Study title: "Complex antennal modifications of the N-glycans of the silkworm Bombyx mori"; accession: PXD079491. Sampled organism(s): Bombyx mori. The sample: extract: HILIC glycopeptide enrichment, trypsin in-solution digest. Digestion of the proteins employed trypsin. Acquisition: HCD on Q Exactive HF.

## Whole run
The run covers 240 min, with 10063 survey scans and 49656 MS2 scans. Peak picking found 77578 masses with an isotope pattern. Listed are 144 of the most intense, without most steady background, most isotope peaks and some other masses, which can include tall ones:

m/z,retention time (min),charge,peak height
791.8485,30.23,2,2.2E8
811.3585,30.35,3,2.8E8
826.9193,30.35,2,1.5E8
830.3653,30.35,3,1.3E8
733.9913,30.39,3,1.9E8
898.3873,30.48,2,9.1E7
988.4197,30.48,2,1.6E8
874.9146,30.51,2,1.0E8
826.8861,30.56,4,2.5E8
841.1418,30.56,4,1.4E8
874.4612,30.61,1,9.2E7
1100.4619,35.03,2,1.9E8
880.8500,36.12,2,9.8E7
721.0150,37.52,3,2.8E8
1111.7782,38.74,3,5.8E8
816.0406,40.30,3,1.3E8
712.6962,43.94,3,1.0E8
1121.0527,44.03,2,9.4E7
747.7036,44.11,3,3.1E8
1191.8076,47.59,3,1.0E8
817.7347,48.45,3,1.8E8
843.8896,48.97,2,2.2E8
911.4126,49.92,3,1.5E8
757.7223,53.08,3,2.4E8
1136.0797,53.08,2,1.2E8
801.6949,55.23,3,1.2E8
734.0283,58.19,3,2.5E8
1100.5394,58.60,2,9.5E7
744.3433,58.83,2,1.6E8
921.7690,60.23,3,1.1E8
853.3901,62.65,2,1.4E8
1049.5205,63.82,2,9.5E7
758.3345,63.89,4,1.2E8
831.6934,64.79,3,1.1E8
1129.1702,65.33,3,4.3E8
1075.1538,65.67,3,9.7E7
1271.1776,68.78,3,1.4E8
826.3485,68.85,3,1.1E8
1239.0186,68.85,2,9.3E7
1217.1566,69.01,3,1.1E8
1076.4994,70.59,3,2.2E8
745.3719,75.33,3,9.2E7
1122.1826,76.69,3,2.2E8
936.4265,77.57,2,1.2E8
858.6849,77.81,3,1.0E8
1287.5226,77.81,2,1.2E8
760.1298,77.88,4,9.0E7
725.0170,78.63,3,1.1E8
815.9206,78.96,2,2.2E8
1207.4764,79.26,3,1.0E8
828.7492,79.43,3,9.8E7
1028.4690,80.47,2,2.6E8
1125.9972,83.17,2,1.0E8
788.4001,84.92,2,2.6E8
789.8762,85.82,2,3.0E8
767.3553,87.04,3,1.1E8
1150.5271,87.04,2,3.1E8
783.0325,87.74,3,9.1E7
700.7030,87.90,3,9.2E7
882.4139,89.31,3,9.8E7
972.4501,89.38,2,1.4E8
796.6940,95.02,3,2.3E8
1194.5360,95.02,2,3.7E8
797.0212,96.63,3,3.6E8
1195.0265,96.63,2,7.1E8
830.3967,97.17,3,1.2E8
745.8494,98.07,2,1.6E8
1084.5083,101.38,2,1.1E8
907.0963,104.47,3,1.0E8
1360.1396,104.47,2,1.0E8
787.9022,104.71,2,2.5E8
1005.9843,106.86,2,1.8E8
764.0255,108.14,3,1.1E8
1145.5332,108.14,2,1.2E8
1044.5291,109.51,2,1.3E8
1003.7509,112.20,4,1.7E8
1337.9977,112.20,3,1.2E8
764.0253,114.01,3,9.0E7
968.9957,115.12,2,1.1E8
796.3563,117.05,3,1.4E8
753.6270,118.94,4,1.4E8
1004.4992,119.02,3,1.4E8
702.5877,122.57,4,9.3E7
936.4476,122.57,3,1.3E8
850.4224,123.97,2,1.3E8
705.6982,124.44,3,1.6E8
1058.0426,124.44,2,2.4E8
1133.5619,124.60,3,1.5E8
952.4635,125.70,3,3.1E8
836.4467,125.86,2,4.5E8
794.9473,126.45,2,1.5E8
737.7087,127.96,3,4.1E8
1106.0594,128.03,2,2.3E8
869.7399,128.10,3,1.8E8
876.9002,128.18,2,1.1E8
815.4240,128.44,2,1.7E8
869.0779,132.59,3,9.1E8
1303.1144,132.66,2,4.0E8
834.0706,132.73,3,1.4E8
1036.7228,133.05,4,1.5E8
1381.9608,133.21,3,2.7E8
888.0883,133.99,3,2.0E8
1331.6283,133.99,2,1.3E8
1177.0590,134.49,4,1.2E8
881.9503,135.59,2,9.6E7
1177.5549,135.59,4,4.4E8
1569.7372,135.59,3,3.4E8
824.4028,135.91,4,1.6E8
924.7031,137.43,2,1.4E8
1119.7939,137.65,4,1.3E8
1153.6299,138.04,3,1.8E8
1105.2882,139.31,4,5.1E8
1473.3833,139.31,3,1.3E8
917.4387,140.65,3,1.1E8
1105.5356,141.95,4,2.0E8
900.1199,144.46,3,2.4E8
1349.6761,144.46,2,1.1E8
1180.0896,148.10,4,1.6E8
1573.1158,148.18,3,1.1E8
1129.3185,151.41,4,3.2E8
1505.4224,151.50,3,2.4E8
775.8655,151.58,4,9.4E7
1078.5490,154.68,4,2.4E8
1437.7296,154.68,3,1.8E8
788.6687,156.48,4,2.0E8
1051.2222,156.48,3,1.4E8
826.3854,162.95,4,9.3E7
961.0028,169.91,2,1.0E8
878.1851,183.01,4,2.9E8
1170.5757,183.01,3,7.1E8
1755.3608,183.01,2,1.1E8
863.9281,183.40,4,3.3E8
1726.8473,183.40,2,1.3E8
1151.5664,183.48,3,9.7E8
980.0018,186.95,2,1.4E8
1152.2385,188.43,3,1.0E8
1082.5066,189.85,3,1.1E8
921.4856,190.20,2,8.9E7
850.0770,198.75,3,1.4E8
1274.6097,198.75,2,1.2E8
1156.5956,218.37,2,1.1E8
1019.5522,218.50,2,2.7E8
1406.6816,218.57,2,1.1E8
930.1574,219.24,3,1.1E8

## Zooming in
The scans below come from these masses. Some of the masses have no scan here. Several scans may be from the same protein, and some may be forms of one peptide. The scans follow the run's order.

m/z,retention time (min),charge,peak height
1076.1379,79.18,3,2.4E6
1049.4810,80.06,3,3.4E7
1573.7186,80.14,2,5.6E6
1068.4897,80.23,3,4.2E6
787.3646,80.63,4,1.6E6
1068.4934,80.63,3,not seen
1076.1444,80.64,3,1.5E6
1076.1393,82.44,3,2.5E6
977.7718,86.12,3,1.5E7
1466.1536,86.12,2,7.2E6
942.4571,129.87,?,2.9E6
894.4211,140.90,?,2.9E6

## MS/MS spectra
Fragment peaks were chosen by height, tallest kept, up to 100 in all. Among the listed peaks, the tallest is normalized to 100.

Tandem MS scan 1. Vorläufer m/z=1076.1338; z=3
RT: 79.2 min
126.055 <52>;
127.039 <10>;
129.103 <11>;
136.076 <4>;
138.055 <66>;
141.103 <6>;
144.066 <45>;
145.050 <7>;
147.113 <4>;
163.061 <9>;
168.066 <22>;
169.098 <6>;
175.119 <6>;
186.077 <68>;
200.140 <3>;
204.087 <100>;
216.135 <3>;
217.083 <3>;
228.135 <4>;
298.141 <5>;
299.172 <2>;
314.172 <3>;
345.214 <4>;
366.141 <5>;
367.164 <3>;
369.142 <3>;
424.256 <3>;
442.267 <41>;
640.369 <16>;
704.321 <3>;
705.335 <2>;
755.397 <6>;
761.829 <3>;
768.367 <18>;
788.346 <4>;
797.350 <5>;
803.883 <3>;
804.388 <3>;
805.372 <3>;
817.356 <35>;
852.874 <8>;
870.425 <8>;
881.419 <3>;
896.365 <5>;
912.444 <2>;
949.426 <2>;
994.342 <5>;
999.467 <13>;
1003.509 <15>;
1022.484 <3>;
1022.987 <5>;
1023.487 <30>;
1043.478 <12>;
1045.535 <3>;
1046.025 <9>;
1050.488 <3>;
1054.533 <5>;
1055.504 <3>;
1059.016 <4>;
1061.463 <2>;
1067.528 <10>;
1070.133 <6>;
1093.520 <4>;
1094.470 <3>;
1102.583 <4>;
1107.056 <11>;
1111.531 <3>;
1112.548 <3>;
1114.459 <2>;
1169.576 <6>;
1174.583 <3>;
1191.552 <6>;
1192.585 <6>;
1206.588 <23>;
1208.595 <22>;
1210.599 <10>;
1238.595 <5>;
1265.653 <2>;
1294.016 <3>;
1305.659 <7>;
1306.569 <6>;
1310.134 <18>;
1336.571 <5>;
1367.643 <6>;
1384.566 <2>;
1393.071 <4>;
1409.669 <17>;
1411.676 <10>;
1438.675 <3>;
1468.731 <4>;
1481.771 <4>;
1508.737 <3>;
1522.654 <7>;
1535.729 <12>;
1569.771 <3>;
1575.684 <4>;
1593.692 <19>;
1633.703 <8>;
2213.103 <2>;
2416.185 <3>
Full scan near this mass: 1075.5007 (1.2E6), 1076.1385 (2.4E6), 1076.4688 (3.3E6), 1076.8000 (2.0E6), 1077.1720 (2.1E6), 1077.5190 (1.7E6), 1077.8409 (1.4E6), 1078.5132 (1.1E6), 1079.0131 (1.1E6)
Likeliest peptide: SKENSGTTGSEIDSEAPAES(ph)GLEDDPTPPTK
ID confidence: very strong
Protein: Ribosome-binding protein 1 (A0A8R2DL96)
Fragment annotation: 442.27: y4, 817.36: y15++, 1593.69: b16, 768.37: y15-H3PO4++, 640.37: y6, 999.47: y9, 1535.73: y15-H3PO4, 1043.48: precursor-H3PO4+++, 129.10: y1-H2O, 1633.70: y15, 870.43: y8, 852.87: y16++, 1522.65: b15, 755.40: y7, 1070.13: precursor-H2O+++, 1191.55: b12, 1169.58: y11, 1306.57: b13, 1367.64: y13-H3PO4, 298.14: EAP internal, 1238.60: y12-H3PO4, 797.35: b16++, 1336.57: y12, 345.21: y3, 1393.07: b27++, 788.35: b8-NH3, 147.11: y1, 1575.68: b16-H2O, 1112.55: y10, 804.39: y16-H3PO4++ M+1, 424.26: y4-H2O, 805.37: b8, 1438.68: y14-H3PO4, 803.88: y16-H3PO4++, 216.14: b2, 704.32: b7, 1294.02: b25++, 761.83: b15++, 949.43: b10, 1114.46: b22++

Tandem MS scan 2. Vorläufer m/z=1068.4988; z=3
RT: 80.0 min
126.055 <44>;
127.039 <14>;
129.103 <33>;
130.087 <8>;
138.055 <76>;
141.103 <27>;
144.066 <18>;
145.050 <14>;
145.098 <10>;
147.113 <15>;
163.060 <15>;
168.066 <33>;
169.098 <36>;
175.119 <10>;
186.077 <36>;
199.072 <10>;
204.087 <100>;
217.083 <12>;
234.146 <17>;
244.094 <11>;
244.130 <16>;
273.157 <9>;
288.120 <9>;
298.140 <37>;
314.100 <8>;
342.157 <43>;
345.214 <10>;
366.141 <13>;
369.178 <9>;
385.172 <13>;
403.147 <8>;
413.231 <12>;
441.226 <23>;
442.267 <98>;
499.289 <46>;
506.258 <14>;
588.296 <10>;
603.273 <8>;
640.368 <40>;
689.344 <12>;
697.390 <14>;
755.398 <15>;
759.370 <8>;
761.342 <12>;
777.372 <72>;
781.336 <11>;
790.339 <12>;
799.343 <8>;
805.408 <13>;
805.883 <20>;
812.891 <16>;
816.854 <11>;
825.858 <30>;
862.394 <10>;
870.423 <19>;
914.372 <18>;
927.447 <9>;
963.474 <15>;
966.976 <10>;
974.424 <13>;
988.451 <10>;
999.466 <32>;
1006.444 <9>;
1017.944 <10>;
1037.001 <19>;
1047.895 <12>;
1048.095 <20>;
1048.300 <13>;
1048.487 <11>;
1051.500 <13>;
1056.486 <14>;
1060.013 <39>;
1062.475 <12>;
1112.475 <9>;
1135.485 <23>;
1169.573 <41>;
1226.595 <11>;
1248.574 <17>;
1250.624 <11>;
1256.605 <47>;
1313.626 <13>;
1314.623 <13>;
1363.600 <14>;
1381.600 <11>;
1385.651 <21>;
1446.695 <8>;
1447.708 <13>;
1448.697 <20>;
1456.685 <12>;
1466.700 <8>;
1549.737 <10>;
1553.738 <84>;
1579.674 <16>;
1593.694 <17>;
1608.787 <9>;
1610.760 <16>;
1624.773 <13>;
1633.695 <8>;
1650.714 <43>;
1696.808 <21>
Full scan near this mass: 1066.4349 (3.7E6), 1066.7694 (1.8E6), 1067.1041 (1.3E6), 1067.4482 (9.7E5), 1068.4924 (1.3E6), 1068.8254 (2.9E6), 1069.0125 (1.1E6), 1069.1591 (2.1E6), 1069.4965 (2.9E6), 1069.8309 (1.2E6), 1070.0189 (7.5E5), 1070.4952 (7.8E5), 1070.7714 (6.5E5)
Likeliest peptide: SK(cam)ENSGTTGSEIDSEAPAESGLEDDPTPPTK
ID confidence: very weak
Other possibilities: (cam)-SKENSGTTGSEIDSEAPAESGLEDDPTPPTK [very weak]
The peaks do not settle the modification site.
Protein: Ribosome-binding protein 1 (A0A8R2DL96), if the peptide is right
Fragment annotation (best match): 442.27: y4, 1553.74: y15, 777.37: y15++, 1256.61: y12, 1650.71: b16, 1169.57: y11, 640.37: y6, 298.14: EAP internal, 169.10: AP internal, 129.10: y1-H2O, 999.47: y9, 825.86: b16++, 141.10: AP-CO internal, 1135.49: b11, 1385.65: y13, 870.42: y8, 1248.57: b12, 812.89: y16++, 1579.67: b15, 755.40: y7, 147.11: y1, 1363.60: b13, 385.17: b3-NH3, 974.42: b19++, 1624.77: y16, 1062.48: precursor-H2O+++, 217.08: SE internal, 1456.69: y14, 790.34: b15++, 761.34: b7, 244.09: EN internal, 781.34: b15-H2O++, 816.85: b16-H2O++, 1381.60: b27++, 862.39: b8, 199.07: SE-H2O internal, 345.21: y3, 1017.94: b20++, 288.12: SEA internal, 1006.44: b10, 273.16: b2, 369.18: EAPA internal, 603.27: b5, 130.09: y1-NH3, 1633.70: b16-NH3, 403.15: DSEA internal

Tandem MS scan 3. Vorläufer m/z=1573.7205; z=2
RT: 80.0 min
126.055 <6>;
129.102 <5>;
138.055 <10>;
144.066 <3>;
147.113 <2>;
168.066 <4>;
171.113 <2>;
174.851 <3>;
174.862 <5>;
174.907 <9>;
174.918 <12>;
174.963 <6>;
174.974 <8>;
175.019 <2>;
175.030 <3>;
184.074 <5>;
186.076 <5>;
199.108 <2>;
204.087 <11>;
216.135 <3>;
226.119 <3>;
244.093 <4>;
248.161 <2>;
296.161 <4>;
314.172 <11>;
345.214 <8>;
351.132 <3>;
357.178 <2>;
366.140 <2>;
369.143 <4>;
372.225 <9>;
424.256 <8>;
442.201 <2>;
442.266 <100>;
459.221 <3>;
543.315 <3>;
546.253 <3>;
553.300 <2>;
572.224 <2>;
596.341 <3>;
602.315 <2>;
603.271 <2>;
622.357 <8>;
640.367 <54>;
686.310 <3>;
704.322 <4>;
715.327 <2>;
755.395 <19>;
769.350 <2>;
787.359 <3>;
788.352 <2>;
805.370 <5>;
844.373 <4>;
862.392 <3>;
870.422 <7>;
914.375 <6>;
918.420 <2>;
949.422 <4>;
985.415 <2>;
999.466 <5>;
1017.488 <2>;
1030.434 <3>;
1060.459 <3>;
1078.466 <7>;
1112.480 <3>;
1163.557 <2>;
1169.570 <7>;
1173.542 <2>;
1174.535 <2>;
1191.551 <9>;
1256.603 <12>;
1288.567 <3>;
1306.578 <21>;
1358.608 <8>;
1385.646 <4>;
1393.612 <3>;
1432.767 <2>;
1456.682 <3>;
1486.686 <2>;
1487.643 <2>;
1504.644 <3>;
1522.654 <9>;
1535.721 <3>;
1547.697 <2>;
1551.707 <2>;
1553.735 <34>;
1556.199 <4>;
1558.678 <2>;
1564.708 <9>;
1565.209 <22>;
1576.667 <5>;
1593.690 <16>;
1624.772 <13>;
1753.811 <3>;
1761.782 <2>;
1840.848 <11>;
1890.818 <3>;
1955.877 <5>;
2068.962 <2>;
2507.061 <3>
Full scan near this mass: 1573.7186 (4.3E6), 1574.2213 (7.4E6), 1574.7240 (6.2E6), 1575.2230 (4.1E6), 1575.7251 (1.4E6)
Compared with scan 1, the neutral mass is about 79.95 Da lighter. Recurring here: scan 1's y1, y3, y4, y6, y7, y8, y9 and y11. Moved by the same mass: scan 1's y12 to 1256.60, y15 to 1553.74.
Likeliest peptide: SKENSGTTGSEIDSEAPAESGLEDDPTPPTK
ID confidence: very strong
Protein: Ribosome-binding protein 1 (A0A8R2DL96)
Fragment annotation: 442.27: y4, 640.37: y6, 1553.74: y15, 1565.21: precursor-NH3++, 1306.58: b13, 755.40: y7, 1593.69: b16, 1624.77: y16, 1256.60: y12, 1840.85: y18, 1522.65: b15, 1564.71: precursor-H2O++, 1191.55: b12, 424.26: y4-H2O, 345.21: y3, 622.36: y6-H2O, 1078.47: b11, 870.42: y8, 1169.57: y11, 999.47: y9, 1955.88: y19, 129.10: y1-H2O, 805.37: b8, 1576.67: b16-NH3, 704.32: b7, 1385.65: y13, 296.16: PTP internal, 949.42: b10, 844.37: b9-H2O, 244.09: EN internal, 787.36: b8-H2O, 1504.64: b15-H2O, 1890.82: b19, 543.32: y5, 2507.06: b25, 216.14: b2, 459.22: b4, 686.31: b7-H2O, 1288.57: b13-H2O, 1535.72: y15-H2O, 1393.61: b14, 1456.68: y14, 1060.46: b11-H2O, 862.39: b9, 1753.81: y17, 546.25: b5, 248.16: y2, 603.27: b6, 199.11: b2-NH3, 1174.54: b12-H2O M+1, 1173.54: b12-H2O, 1761.78: b18, 2068.96: y20, 1163.56: a12, 171.11: GL internal, 147.11: y1

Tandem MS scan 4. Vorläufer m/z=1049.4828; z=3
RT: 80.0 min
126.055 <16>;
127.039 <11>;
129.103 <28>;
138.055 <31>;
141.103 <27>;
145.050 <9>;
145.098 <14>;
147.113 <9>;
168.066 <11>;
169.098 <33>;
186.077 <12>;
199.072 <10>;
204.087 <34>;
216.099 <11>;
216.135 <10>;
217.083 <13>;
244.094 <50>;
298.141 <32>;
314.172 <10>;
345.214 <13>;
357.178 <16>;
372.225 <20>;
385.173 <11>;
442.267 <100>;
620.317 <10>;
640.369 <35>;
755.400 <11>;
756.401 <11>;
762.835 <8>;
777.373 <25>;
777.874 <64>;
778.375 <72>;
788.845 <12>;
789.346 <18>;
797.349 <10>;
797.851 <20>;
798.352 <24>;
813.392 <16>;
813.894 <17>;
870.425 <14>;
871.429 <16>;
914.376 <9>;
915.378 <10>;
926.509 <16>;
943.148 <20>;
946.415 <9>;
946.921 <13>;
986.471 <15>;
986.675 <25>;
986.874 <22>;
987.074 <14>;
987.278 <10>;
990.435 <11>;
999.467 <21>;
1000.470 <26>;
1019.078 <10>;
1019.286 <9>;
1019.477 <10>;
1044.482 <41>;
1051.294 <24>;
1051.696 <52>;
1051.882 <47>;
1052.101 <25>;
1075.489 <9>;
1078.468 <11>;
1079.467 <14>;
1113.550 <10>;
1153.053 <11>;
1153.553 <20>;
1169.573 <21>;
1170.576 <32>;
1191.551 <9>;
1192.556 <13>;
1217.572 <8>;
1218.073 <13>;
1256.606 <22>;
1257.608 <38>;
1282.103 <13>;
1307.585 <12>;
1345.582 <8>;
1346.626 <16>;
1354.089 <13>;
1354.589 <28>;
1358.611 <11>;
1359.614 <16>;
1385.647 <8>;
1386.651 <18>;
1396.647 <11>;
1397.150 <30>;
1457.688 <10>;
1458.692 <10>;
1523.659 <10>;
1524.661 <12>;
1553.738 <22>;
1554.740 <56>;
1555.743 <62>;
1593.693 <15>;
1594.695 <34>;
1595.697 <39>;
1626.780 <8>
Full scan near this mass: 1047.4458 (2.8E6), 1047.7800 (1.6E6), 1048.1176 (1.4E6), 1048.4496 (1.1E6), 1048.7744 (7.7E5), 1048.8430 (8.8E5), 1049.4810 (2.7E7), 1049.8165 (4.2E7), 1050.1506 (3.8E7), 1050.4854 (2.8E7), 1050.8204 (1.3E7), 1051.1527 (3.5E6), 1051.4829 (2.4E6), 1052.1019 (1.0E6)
The same neutral mass as scan 3, in a different charge state and at about the same time. The peaks in common include scan 3's y6, y7, y8, y9, y11, y12, y13 and y15.
Likeliest peptide: SKENSGTTGSEIDSEAPAESGLEDDPTPPTK
ID confidence: strong
Protein: Ribosome-binding protein 1 (A0A8R2DL96)
Fragment annotation: 442.27: y4, 640.37: y6, 129.10: y1-H2O, 1000.47: y9 M+1, 777.37: y15++, 1256.61: y12, 1553.74: y15, 999.47: y9, 1169.57: y11, 1593.69: b16, 1079.47: b11 M+1, 870.43: y8, 1192.56: b12 M+1, 345.21: y3, 1078.47: b11, 755.40: y7, 216.14: b2, 797.35: b16++, 1191.55: b12, 147.11: y1, 1385.65: y13

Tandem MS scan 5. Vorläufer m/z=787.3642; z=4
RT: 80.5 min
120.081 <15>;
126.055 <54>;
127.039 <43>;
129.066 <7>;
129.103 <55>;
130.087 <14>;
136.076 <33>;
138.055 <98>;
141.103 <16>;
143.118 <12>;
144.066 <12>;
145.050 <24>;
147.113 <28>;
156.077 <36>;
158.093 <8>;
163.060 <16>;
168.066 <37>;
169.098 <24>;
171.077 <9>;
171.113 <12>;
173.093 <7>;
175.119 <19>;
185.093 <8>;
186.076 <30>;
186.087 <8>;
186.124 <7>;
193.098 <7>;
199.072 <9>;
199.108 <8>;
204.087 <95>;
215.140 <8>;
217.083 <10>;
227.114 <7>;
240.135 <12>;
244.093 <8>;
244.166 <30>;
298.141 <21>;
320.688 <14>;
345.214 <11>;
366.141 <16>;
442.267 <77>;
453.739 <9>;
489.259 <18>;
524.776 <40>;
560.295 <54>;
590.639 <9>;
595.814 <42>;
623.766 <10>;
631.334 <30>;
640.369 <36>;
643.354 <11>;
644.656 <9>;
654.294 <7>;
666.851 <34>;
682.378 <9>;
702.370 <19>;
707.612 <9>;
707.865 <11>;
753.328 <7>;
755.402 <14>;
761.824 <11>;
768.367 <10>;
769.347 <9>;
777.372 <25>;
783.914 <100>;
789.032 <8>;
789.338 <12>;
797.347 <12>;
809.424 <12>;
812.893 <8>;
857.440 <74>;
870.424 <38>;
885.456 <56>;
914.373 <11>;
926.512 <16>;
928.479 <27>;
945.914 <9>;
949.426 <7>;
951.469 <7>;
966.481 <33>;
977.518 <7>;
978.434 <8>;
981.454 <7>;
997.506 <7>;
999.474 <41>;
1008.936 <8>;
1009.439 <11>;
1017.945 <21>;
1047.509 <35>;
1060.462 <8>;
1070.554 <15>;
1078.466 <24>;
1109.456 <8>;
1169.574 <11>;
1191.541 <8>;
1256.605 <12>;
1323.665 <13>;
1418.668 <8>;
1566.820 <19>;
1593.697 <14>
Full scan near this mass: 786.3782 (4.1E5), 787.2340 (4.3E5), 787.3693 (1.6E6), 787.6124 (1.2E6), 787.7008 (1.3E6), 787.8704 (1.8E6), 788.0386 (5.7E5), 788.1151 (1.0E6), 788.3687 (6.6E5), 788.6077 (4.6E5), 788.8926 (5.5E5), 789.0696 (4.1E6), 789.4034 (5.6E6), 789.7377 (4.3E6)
Same neutral mass as scan 4, in a different charge state and at about the same time. The peaks in common include scan 4's y4, y6, y7, y8, y9, y11, y12 and y15++.
Likeliest peptide: SKENSGTTGSEIDSEAPAESGLEDDPTPPTK
ID confidence: very strong
Protein: Ribosome-binding protein 1 (A0A8R2DL96)
Fragment annotation: 442.27: y4, 129.10: y1-H2O, 999.47: y9, 870.42: y8, 640.37: y6, 147.11: y1, 777.37: y15++, 1078.47: b11, 298.14: EAP internal, 1017.95: b21++, 130.09: y1-NH3, 755.40: y7, 1593.70: b16, 320.69: y6++, 797.35: b16++, 1256.61: y12, 240.14: APA internal, 1009.44: b21-NH3++, 1169.57: y11, 761.82: b15++, 345.21: y3, 768.37: y15-H2O++, 945.91: b19++, 812.89: y16++, 199.11: b2-NH3, 978.43: y19++, 1008.94: b21-H2O++, 1060.46: b11-H2O, 981.45: y9-H2O, 173.09: b3++, 949.43: b10

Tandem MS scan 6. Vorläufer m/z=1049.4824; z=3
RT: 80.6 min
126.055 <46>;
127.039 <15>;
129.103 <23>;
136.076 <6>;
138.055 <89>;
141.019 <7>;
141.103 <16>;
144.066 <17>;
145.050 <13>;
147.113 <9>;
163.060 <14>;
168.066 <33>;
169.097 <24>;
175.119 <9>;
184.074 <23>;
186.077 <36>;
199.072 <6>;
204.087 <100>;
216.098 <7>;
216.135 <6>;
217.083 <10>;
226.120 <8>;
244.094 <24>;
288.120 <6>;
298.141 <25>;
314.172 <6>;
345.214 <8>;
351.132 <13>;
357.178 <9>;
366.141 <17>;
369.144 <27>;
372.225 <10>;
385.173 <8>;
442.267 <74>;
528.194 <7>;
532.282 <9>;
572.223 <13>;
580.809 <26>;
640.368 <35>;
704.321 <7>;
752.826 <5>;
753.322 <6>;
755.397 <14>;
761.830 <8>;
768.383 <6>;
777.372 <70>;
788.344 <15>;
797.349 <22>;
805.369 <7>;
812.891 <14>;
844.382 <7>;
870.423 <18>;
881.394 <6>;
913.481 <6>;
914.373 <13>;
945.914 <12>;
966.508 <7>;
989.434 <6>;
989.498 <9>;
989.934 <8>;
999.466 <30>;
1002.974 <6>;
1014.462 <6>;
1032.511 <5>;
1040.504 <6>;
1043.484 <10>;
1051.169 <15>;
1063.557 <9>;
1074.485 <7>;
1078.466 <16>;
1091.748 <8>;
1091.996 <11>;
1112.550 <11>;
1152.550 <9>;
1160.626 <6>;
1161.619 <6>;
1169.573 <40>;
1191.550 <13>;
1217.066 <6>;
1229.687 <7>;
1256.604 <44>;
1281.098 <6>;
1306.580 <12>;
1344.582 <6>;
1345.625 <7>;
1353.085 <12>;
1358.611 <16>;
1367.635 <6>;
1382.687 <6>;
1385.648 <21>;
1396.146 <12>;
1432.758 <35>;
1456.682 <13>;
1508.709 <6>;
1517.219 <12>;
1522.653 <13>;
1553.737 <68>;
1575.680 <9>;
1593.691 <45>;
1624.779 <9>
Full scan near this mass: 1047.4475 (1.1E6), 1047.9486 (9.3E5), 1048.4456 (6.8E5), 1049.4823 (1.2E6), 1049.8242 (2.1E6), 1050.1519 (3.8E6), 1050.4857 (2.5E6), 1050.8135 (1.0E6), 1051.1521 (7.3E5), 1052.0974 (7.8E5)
The same neutral mass as scan 3, at another charge. The peaks in common include scan 3's y8, y9, y11, y12, y13, y14, y15 and y16.
Likeliest peptide: SKENSGTTGSEIDSEAPAESGLEDDPTPPTK
ID confidence: very strong
Protein: Ribosome-binding protein 1 (A0A8R2DL96)
Fragment annotation: 442.27: y4, 777.37: y15++, 1553.74: y15, 1593.69: b16, 1256.60: y12, 1169.57: y11, 640.37: y6, 999.47: y9, 298.14: EAP internal, 169.10: AP internal, 244.09: EN internal, 129.10: y1-H2O, 797.35: b16++, 1385.65: y13, 870.42: y8, 1078.47: b11, 141.10: AP-CO internal, 788.34: b8-NH3, 812.89: y16++, 755.40: y7, 1456.68: y14, 1522.65: b15, 1191.55: b12, 1353.09: b27++, 1306.58: b13, 945.91: b19++, 1112.55: y10, 217.08: SE internal, 1043.48: precursor-H2O+++, 1152.55: y11-NH3, 1624.78: y16, 1575.68: b16-H2O, 147.11: y1, 761.83: b15++, 345.21: y3, 385.17: SEAP internal, 989.93: b20++ M+1, 844.38: b9-H2O, 1074.49: b22++, 216.10: EN-CO internal, 805.37: b8, 704.32: b7, 199.07: SE-H2O internal, 753.32: b15-NH3++, 1367.64: y13-H2O, 216.14: b2, 288.12: SEA internal, 881.39: b18++, 989.43: b20++, 752.83: b15-H2O++

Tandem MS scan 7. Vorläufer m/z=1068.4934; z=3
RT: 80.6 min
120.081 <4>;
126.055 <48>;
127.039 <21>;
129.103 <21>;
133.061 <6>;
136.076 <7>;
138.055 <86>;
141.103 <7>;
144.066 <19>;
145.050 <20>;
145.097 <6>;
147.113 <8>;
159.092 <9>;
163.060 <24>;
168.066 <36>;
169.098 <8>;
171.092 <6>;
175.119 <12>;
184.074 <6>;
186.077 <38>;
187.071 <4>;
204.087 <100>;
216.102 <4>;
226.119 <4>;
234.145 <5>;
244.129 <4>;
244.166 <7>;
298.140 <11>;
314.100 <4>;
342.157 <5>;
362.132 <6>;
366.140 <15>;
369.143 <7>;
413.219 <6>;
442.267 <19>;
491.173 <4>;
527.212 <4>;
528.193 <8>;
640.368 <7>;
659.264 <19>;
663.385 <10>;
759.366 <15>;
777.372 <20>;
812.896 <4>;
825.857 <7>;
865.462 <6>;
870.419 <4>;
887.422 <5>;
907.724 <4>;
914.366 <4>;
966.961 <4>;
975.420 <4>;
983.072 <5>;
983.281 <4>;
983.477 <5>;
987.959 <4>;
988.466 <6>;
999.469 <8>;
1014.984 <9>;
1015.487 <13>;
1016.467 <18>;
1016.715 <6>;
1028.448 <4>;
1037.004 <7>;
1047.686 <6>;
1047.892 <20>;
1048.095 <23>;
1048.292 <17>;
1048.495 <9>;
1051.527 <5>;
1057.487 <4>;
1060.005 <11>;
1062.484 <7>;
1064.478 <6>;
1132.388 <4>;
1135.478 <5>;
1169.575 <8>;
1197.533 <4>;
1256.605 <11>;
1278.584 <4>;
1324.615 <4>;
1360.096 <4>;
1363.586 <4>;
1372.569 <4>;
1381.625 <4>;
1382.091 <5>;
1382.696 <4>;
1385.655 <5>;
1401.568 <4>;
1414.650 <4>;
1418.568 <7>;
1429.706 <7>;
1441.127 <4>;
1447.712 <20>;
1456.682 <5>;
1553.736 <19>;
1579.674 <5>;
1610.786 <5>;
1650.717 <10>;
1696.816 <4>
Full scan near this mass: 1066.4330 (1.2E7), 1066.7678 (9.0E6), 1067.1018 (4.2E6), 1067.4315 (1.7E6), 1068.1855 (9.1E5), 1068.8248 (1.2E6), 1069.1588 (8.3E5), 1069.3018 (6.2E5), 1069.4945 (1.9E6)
Likeliest peptide: no reliable match

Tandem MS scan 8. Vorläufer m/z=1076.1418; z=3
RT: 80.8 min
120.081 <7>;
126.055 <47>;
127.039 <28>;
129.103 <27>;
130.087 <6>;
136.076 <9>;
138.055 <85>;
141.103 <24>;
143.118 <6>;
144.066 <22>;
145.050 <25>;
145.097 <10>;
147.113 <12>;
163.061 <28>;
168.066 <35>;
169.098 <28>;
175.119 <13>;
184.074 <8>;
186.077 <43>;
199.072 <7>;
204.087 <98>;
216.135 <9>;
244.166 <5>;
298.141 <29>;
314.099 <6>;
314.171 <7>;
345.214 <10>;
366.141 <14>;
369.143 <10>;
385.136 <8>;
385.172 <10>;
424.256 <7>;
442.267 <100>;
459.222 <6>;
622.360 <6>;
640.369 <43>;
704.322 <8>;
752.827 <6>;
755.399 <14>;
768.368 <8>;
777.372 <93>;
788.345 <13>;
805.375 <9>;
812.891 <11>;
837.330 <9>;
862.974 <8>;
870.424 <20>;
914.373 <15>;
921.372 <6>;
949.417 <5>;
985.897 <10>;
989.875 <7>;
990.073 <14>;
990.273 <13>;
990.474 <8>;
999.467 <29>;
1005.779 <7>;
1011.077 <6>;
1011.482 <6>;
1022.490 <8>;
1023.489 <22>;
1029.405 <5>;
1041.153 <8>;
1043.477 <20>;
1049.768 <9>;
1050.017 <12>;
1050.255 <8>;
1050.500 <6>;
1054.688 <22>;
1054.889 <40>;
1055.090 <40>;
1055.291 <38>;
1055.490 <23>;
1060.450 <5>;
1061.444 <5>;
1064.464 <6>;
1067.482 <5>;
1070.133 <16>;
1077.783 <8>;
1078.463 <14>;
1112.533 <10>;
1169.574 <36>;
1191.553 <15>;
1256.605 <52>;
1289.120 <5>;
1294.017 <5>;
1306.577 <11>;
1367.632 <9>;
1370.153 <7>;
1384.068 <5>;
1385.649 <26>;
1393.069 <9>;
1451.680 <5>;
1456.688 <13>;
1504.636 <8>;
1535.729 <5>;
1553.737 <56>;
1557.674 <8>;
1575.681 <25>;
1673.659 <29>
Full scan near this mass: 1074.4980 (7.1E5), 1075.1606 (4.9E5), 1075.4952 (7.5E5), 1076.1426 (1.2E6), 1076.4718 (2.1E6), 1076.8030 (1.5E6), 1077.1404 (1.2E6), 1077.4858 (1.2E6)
The same precursor as scan 1, but 2 min later. A modification may sit on another residue here, which would move the fragments between the two sites. Shared peaks include scan 1's y1, y3, y4, y6, y7, y8, y9 and y11.
Likeliest peptide: SKENSGTTGSEIDS(ph)EAPAESGLEDDPTPPTK
ID confidence: very strong
Protein: Ribosome-binding protein 1 (A0A8R2DL96)
Fragment annotation: 442.27: y4, 777.37: y15++, 1553.74: y15, 1256.61: y12, 640.37: y6, 1169.57: y11, 1673.66: b16, 298.14: EAP internal, 999.47: y9, 169.10: AP internal, 129.10: y1-H2O, 1385.65: y13, 1575.68: b16-H3PO4, 141.10: AP-CO internal, 1043.48: precursor-H3PO4+++, 870.42: y8, 1070.13: precursor-H2O+++, 1191.55: b12, 1078.46: b11, 755.40: y7, 1456.69: y14, 788.35: b8-NH3, 147.11: y1, 1306.58: b13, 812.89: y16++, 345.21: y3, 985.90: b19++, 385.17: PAES internal, 1367.63: y13-H2O, 837.33: b16++, 216.14: b2, 1393.07: b27++, 805.38: b8, 768.37: y15-H2O++, 704.32: b7, 1504.64: b15-H3PO4, 424.26: y4-H2O, 921.37: b18++, 622.36: y6-H2O, 752.83: b15-H3PO4++, 459.22: b4, 130.09: y1-NH3, 1535.73: y15-H2O, 949.42: b10, 1061.44: b11-NH3, 1294.02: b25++, 1384.07: b27-H2O++, 1060.45: b11-H2O

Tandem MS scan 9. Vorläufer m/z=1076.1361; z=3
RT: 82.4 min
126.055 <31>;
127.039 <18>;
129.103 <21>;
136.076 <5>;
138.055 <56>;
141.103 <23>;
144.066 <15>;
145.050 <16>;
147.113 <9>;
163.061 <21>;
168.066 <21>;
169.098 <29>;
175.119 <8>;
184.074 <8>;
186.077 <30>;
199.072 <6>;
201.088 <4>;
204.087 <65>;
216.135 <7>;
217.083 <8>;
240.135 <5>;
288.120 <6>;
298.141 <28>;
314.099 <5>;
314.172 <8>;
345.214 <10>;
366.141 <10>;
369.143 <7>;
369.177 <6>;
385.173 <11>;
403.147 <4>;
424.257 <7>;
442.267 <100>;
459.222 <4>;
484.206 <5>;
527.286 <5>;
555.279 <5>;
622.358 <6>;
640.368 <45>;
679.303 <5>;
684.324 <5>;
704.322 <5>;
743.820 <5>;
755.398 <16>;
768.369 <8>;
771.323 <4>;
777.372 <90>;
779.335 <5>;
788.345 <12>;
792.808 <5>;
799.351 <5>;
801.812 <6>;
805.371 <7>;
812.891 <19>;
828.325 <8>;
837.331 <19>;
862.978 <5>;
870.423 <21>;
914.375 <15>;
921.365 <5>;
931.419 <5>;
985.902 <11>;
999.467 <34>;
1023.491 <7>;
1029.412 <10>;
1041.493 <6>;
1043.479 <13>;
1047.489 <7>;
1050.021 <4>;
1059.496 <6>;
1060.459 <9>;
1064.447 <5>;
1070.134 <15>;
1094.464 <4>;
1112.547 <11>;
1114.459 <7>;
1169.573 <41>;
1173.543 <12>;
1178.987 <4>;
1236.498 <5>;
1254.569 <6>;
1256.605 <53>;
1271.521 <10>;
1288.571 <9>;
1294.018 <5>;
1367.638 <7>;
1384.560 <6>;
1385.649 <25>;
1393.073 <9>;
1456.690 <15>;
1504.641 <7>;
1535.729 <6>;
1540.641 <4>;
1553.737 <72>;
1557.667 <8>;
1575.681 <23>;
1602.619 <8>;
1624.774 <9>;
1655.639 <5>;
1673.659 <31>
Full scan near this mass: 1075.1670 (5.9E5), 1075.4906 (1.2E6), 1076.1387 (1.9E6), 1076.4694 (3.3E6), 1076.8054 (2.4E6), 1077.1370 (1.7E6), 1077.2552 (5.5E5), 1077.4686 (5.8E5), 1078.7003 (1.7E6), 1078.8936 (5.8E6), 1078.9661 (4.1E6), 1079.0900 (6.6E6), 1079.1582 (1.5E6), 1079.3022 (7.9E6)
The same precursor as scan 1, but 3 min later. A modification may sit on another residue here, which would move the fragments between the two sites. Recurring here: scan 1's y3, y4, y6, y7, y8, y9, y10 and y11.
Likeliest peptide: SKENSGTTGS(ph)EIDSEAPAESGLEDDPTPPTK
ID confidence: strong
Protein: Ribosome-binding protein 1 (A0A8R2DL96)
Fragment annotation: 442.27: y4, 777.37: y15++, 1553.74: y15, 1256.61: y12, 640.37: y6, 1169.57: y11, 999.47: y9, 1673.66: b16, 169.10: AP internal, 298.14: EAP internal, 1385.65: y13, 1575.68: b16-H3PO4, 141.10: AP-CO internal, 870.42: y8, 129.10: y1-H2O, 837.33: b16++, 812.89: y16++, 755.40: y7, 1070.13: precursor-H2O+++, 1456.69: y14, 1043.48: precursor-H3PO4+++, 788.35: b8-NH3, 1173.54: b12-H3PO4, 385.17: SEAP internal, 985.90: b19++, 1112.55: y10, 1271.52: b12, 345.21: y3, 1029.41: b20++, 1393.07: b27++, 1060.46: b11-H3PO4, 1288.57: b13-H3PO4, 1624.77: y16, 147.11: y1, 828.33: b16-H2O++, 1602.62: b15, 217.08: SE internal, 768.37: y15-H2O++, 216.14: b2, 1114.46: b22++, 424.26: y4-H2O, 1504.64: b15-H3PO4, 1367.64: y13-H2O, 805.37: b8, 199.07: SE-H2O internal, 801.81: b15++, 288.12: SEA internal, 369.18: EAPA internal, 622.36: y6-H2O, 1535.73: y15-H2O, 704.32: b7, 931.42: b10-H3PO4, 1294.02: b25++, 240.14: APA internal, 792.81: b15-H2O++, 684.32: y13-H2O++, 1655.64: b16-H2O, 555.28: PAESGL internal, 1236.50: b24++, 403.15: DSEA internal, 459.22: b4, 1540.64: b30++, 1178.99: b23++, 201.09: EA internal

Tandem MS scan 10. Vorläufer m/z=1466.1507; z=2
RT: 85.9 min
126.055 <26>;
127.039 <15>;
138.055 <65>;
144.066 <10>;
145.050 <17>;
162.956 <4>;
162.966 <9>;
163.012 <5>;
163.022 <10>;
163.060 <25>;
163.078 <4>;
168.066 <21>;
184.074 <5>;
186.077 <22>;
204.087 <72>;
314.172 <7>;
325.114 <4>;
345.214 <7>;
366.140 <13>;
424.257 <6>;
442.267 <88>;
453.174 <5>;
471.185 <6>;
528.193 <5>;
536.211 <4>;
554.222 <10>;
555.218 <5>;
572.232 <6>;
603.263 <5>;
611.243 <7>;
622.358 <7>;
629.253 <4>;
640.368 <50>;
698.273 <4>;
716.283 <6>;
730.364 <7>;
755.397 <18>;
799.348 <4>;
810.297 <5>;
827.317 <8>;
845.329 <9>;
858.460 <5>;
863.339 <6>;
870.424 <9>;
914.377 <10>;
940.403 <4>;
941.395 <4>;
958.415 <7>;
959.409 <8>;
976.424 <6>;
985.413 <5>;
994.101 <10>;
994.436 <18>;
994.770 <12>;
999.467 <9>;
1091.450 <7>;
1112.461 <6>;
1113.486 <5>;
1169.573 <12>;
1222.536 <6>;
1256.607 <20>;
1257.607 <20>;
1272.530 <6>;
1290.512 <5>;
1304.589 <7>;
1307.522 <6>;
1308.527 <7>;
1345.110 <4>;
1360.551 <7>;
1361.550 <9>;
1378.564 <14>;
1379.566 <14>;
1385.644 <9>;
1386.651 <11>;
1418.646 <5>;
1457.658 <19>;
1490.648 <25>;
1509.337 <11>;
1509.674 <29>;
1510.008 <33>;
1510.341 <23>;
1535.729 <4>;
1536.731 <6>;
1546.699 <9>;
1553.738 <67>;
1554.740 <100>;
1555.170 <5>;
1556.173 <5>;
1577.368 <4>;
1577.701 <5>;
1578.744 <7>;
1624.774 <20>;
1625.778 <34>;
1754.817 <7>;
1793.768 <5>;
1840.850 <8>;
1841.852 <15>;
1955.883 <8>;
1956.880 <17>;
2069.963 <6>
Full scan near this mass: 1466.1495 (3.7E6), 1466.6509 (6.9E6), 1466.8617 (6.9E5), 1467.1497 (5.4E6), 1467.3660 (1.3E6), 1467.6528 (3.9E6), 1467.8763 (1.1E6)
Compared with scan 6, this peptide measures about 215.14 Da lighter. Recurring here: scan 6's y7, y8, y9, y11, y12, y13, y15 and y16. Shifted by that mass: that scan's b11 to 863.34 (b9 here), b12 to 976.42 (b10 here), b13 to 1091.45 (b11 here), b15 to 1307.52 (b13 here), b16 to 1378.56 (b14 here).
Likeliest peptide: ENSGTTGSEIDSEAPAESGLEDDPTPPTK
ID confidence: very strong
Protein: Ribosome-binding protein 1 (A0A8R2DL96)
Fragment annotation: 1554.74: y15 M+1, 442.27: y4, 1553.74: y15, 640.37: y6, 1625.78: y16 M+1, 1624.77: y16, 1257.61: y12 M+1, 1256.61: y12, 755.40: y7, 1956.88: y19 M+1, 1841.85: y18 M+1, 1379.57: b14 M+1, 1378.56: b14, 1169.57: y11, 1386.65: y13 M+1, 870.42: y8, 999.47: y9, 1361.55: b14-H2O M+1, 845.33: b9-H2O, 1385.64: y13, 1840.85: y18, 1955.88: y19, 345.21: y3, 1091.45: b11, 622.36: y6-H2O, 1360.55: b14-H2O, 958.42: b10-H2O, 1308.53: b13 M+1, 1307.52: b13, 471.19: b5-H2O, 424.26: y4-H2O, 572.23: b6-H2O, 863.34: b9, 1536.73: y15-H2O M+1, 976.42: b10, 716.28: b8-H2O, 1290.51: b13-NH3, 1535.73: y15-H2O, 629.25: b7-H2O

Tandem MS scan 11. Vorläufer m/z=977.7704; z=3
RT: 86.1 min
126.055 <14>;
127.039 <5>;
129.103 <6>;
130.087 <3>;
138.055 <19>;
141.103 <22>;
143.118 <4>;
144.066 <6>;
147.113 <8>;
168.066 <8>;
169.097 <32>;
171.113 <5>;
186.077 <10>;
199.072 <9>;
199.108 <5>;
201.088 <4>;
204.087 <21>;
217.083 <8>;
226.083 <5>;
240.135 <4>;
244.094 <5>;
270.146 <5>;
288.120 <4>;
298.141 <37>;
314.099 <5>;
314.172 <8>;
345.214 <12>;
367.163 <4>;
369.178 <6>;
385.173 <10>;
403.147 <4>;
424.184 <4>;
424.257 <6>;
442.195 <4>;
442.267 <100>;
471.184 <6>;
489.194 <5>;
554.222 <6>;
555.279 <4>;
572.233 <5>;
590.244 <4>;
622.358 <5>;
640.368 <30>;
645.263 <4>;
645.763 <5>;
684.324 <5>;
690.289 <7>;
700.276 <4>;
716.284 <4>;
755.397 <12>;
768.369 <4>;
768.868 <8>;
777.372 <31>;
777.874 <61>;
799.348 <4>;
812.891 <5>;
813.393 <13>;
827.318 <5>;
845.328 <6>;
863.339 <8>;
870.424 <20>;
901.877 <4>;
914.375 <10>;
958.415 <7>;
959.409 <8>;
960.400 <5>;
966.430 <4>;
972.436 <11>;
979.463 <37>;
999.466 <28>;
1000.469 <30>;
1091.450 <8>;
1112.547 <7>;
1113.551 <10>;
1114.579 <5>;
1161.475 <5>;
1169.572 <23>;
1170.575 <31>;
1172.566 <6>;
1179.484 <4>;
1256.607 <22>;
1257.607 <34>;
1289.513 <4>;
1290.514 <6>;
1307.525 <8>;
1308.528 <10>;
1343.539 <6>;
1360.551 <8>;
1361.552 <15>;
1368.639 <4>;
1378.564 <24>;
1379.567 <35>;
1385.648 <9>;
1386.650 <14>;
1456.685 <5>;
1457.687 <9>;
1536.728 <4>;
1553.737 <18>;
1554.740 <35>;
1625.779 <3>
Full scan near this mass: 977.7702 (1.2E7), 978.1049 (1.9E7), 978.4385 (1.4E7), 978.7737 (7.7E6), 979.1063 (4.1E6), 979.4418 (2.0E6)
Same neutral mass as scan 10, in a different charge state and at about the same time. Shared peaks include scan 10's y6, y7, y8, y9, y11, y12, y13 and y15.
Likeliest peptide: ENSGTTGSEIDSEAPAESGLEDDPTPPTK
ID confidence: very strong
Protein: Ribosome-binding protein 1 (A0A8R2DL96)
Fragment annotation: 442.27: y4, 298.14: EAP internal, 1379.57: b14 M+1, 169.10: AP internal, 777.37: y15++, 1170.58: y11 M+1, 1000.47: y9 M+1, 640.37: y6, 999.47: y9, 1378.56: b14, 1169.57: y11, 141.10: AP-CO internal, 1256.61: y12, 870.42: y8, 1553.74: y15, 1386.65: y13 M+1, 345.21: y3, 755.40: y7, 1308.53: b13 M+1, 385.17: SEAP internal, 1113.55: y10 M+1, 199.07: SE-H2O internal, 1385.65: y13, 1457.69: y14 M+1, 1360.55: b14-H2O, 1307.53: b13, 863.34: b9, 147.11: y1, 1091.45: b11, 217.08: SE internal, 1112.55: y10, 958.42: b10-H2O, 845.33: b9-H2O, 129.10: y1-H2O, 424.26: y4-H2O, 1290.51: b13-H2O M+1, 471.18: b5-H2O, 369.18: EAPA internal, 171.11: GL internal, 572.23: b6-H2O, 812.89: y16++, 226.08: b2-H2O, 684.32: y13-H2O++, 244.09: b2, 199.11: PT internal, 1456.69: y14, 489.19: b5, 314.10: b3-NH3, 622.36: y6-H2O, 590.24: b6, 1289.51: b13-H2O, 201.09: EA internal, 716.28: b8-H2O, 240.14: APA internal, 555.28: PAESGL internal, 288.12: SEA internal, 768.37: y15-H2O++, 403.15: DSEA internal, 442.20: PAESG internal, 143.12: GL-CO internal, 130.09: y1-NH3

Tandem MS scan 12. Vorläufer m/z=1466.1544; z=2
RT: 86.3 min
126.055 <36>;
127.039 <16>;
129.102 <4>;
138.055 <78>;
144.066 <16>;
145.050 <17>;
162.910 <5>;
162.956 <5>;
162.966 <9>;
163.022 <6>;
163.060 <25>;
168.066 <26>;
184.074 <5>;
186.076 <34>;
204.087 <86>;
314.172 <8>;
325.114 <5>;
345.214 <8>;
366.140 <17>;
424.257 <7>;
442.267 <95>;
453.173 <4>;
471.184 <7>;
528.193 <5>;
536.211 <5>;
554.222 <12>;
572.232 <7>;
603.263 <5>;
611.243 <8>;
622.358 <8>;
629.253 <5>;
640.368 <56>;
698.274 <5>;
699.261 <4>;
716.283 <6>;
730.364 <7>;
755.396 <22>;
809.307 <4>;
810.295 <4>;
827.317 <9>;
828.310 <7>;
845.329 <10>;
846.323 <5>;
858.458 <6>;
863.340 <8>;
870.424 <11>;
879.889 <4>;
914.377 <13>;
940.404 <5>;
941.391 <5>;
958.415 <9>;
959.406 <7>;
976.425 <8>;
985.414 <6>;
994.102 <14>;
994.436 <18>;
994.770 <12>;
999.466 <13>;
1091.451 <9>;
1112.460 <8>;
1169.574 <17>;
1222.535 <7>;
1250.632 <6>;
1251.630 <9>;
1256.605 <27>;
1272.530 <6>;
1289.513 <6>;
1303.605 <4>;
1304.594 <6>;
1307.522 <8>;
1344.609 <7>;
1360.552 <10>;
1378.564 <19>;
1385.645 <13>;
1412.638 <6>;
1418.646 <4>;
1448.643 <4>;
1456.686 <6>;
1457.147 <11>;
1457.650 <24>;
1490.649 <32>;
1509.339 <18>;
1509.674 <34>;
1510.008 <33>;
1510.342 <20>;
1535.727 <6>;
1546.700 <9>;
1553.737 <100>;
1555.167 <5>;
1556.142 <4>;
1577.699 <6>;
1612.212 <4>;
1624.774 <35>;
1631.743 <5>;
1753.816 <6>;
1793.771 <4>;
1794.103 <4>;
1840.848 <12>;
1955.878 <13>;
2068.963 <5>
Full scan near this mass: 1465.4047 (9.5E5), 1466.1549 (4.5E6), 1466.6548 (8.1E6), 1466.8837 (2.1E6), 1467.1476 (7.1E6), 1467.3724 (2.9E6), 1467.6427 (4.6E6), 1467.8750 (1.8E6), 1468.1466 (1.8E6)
The same neutral mass as scan 11, at another charge and at about the same time. Recurring here: that scan's y7, y8, y9, y11, y12, y13, y14 and y15.
Likeliest peptide: ENSGTTGSEIDSEAPAESGLEDDPTPPTK
ID confidence: very strong
Protein: Ribosome-binding protein 1 (A0A8R2DL96)
Fragment annotation: 1553.74: y15, 442.27: y4, 640.37: y6, 1624.77: y16, 1256.61: y12, 1457.65: precursor-NH3++, 755.40: y7, 1378.56: b14, 1169.57: y11, 1385.65: y13, 1955.88: y19, 999.47: y9, 1840.85: y18, 870.42: y8, 1457.15: precursor-H2O++, 1360.55: b14-H2O, 845.33: b9-H2O, 1091.45: b11, 958.42: b10-H2O, 345.21: y3, 1307.52: b13, 622.36: y6-H2O, 976.43: b10, 863.34: b9, 424.26: y4-H2O, 1344.61: y27++, 959.41: b10-NH3, 572.23: b6-H2O, 471.18: b5-H2O, 716.28: b8-H2O, 1753.82: y17, 1456.69: y14, 1289.51: b13-H2O, 1535.73: y15-H2O, 629.25: b7-H2O, 2068.96: y20, 129.10: y1-H2O

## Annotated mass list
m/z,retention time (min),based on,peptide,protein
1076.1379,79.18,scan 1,SKENSGTTGSEIDSEAPAES(ph)GLEDDPTPPTK,Ribosome-binding protein 1 (A0A8R2DL96)
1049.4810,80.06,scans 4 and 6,SKENSGTTGSEIDSEAPAESGLEDDPTPPTK,Ribosome-binding protein 1 (A0A8R2DL96)
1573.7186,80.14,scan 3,SKENSGTTGSEIDSEAPAESGLEDDPTPPTK,Ribosome-binding protein 1 (A0A8R2DL96)
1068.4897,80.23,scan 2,SK(cam)ENSGTTGSEIDSEAPAESGLEDDPTPPTK (only a guess),"Ribosome-binding protein 1 (A0A8R2DL96), if the peptide is right"
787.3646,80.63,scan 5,SKENSGTTGSEIDSEAPAESGLEDDPTPPTK,Ribosome-binding protein 1 (A0A8R2DL96)
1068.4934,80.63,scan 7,unknown,-
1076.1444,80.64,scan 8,SKENSGTTGSEIDS(ph)EAPAESGLEDDPTPPTK,Ribosome-binding protein 1 (A0A8R2DL96)
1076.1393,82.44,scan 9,SKENSGTTGS(ph)EIDSEAPAESGLEDDPTPPTK,Ribosome-binding protein 1 (A0A8R2DL96)
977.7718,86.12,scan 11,ENSGTTGSEIDSEAPAESGLEDDPTPPTK,Ribosome-binding protein 1 (A0A8R2DL96)
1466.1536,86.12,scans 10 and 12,ENSGTTGSEIDSEAPAESGLEDDPTPPTK,Ribosome-binding protein 1 (A0A8R2DL96)
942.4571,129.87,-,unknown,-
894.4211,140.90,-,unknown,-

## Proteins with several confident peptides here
- Scans 1, 3, 4, 5, 6, 8, 9, 10, 11 and 12: 2 peptides of Ribosome-binding protein 1 (A0A8R2DL96). These scans cover residues 74-104 of its 913 residues. Scan 2 may belong here too.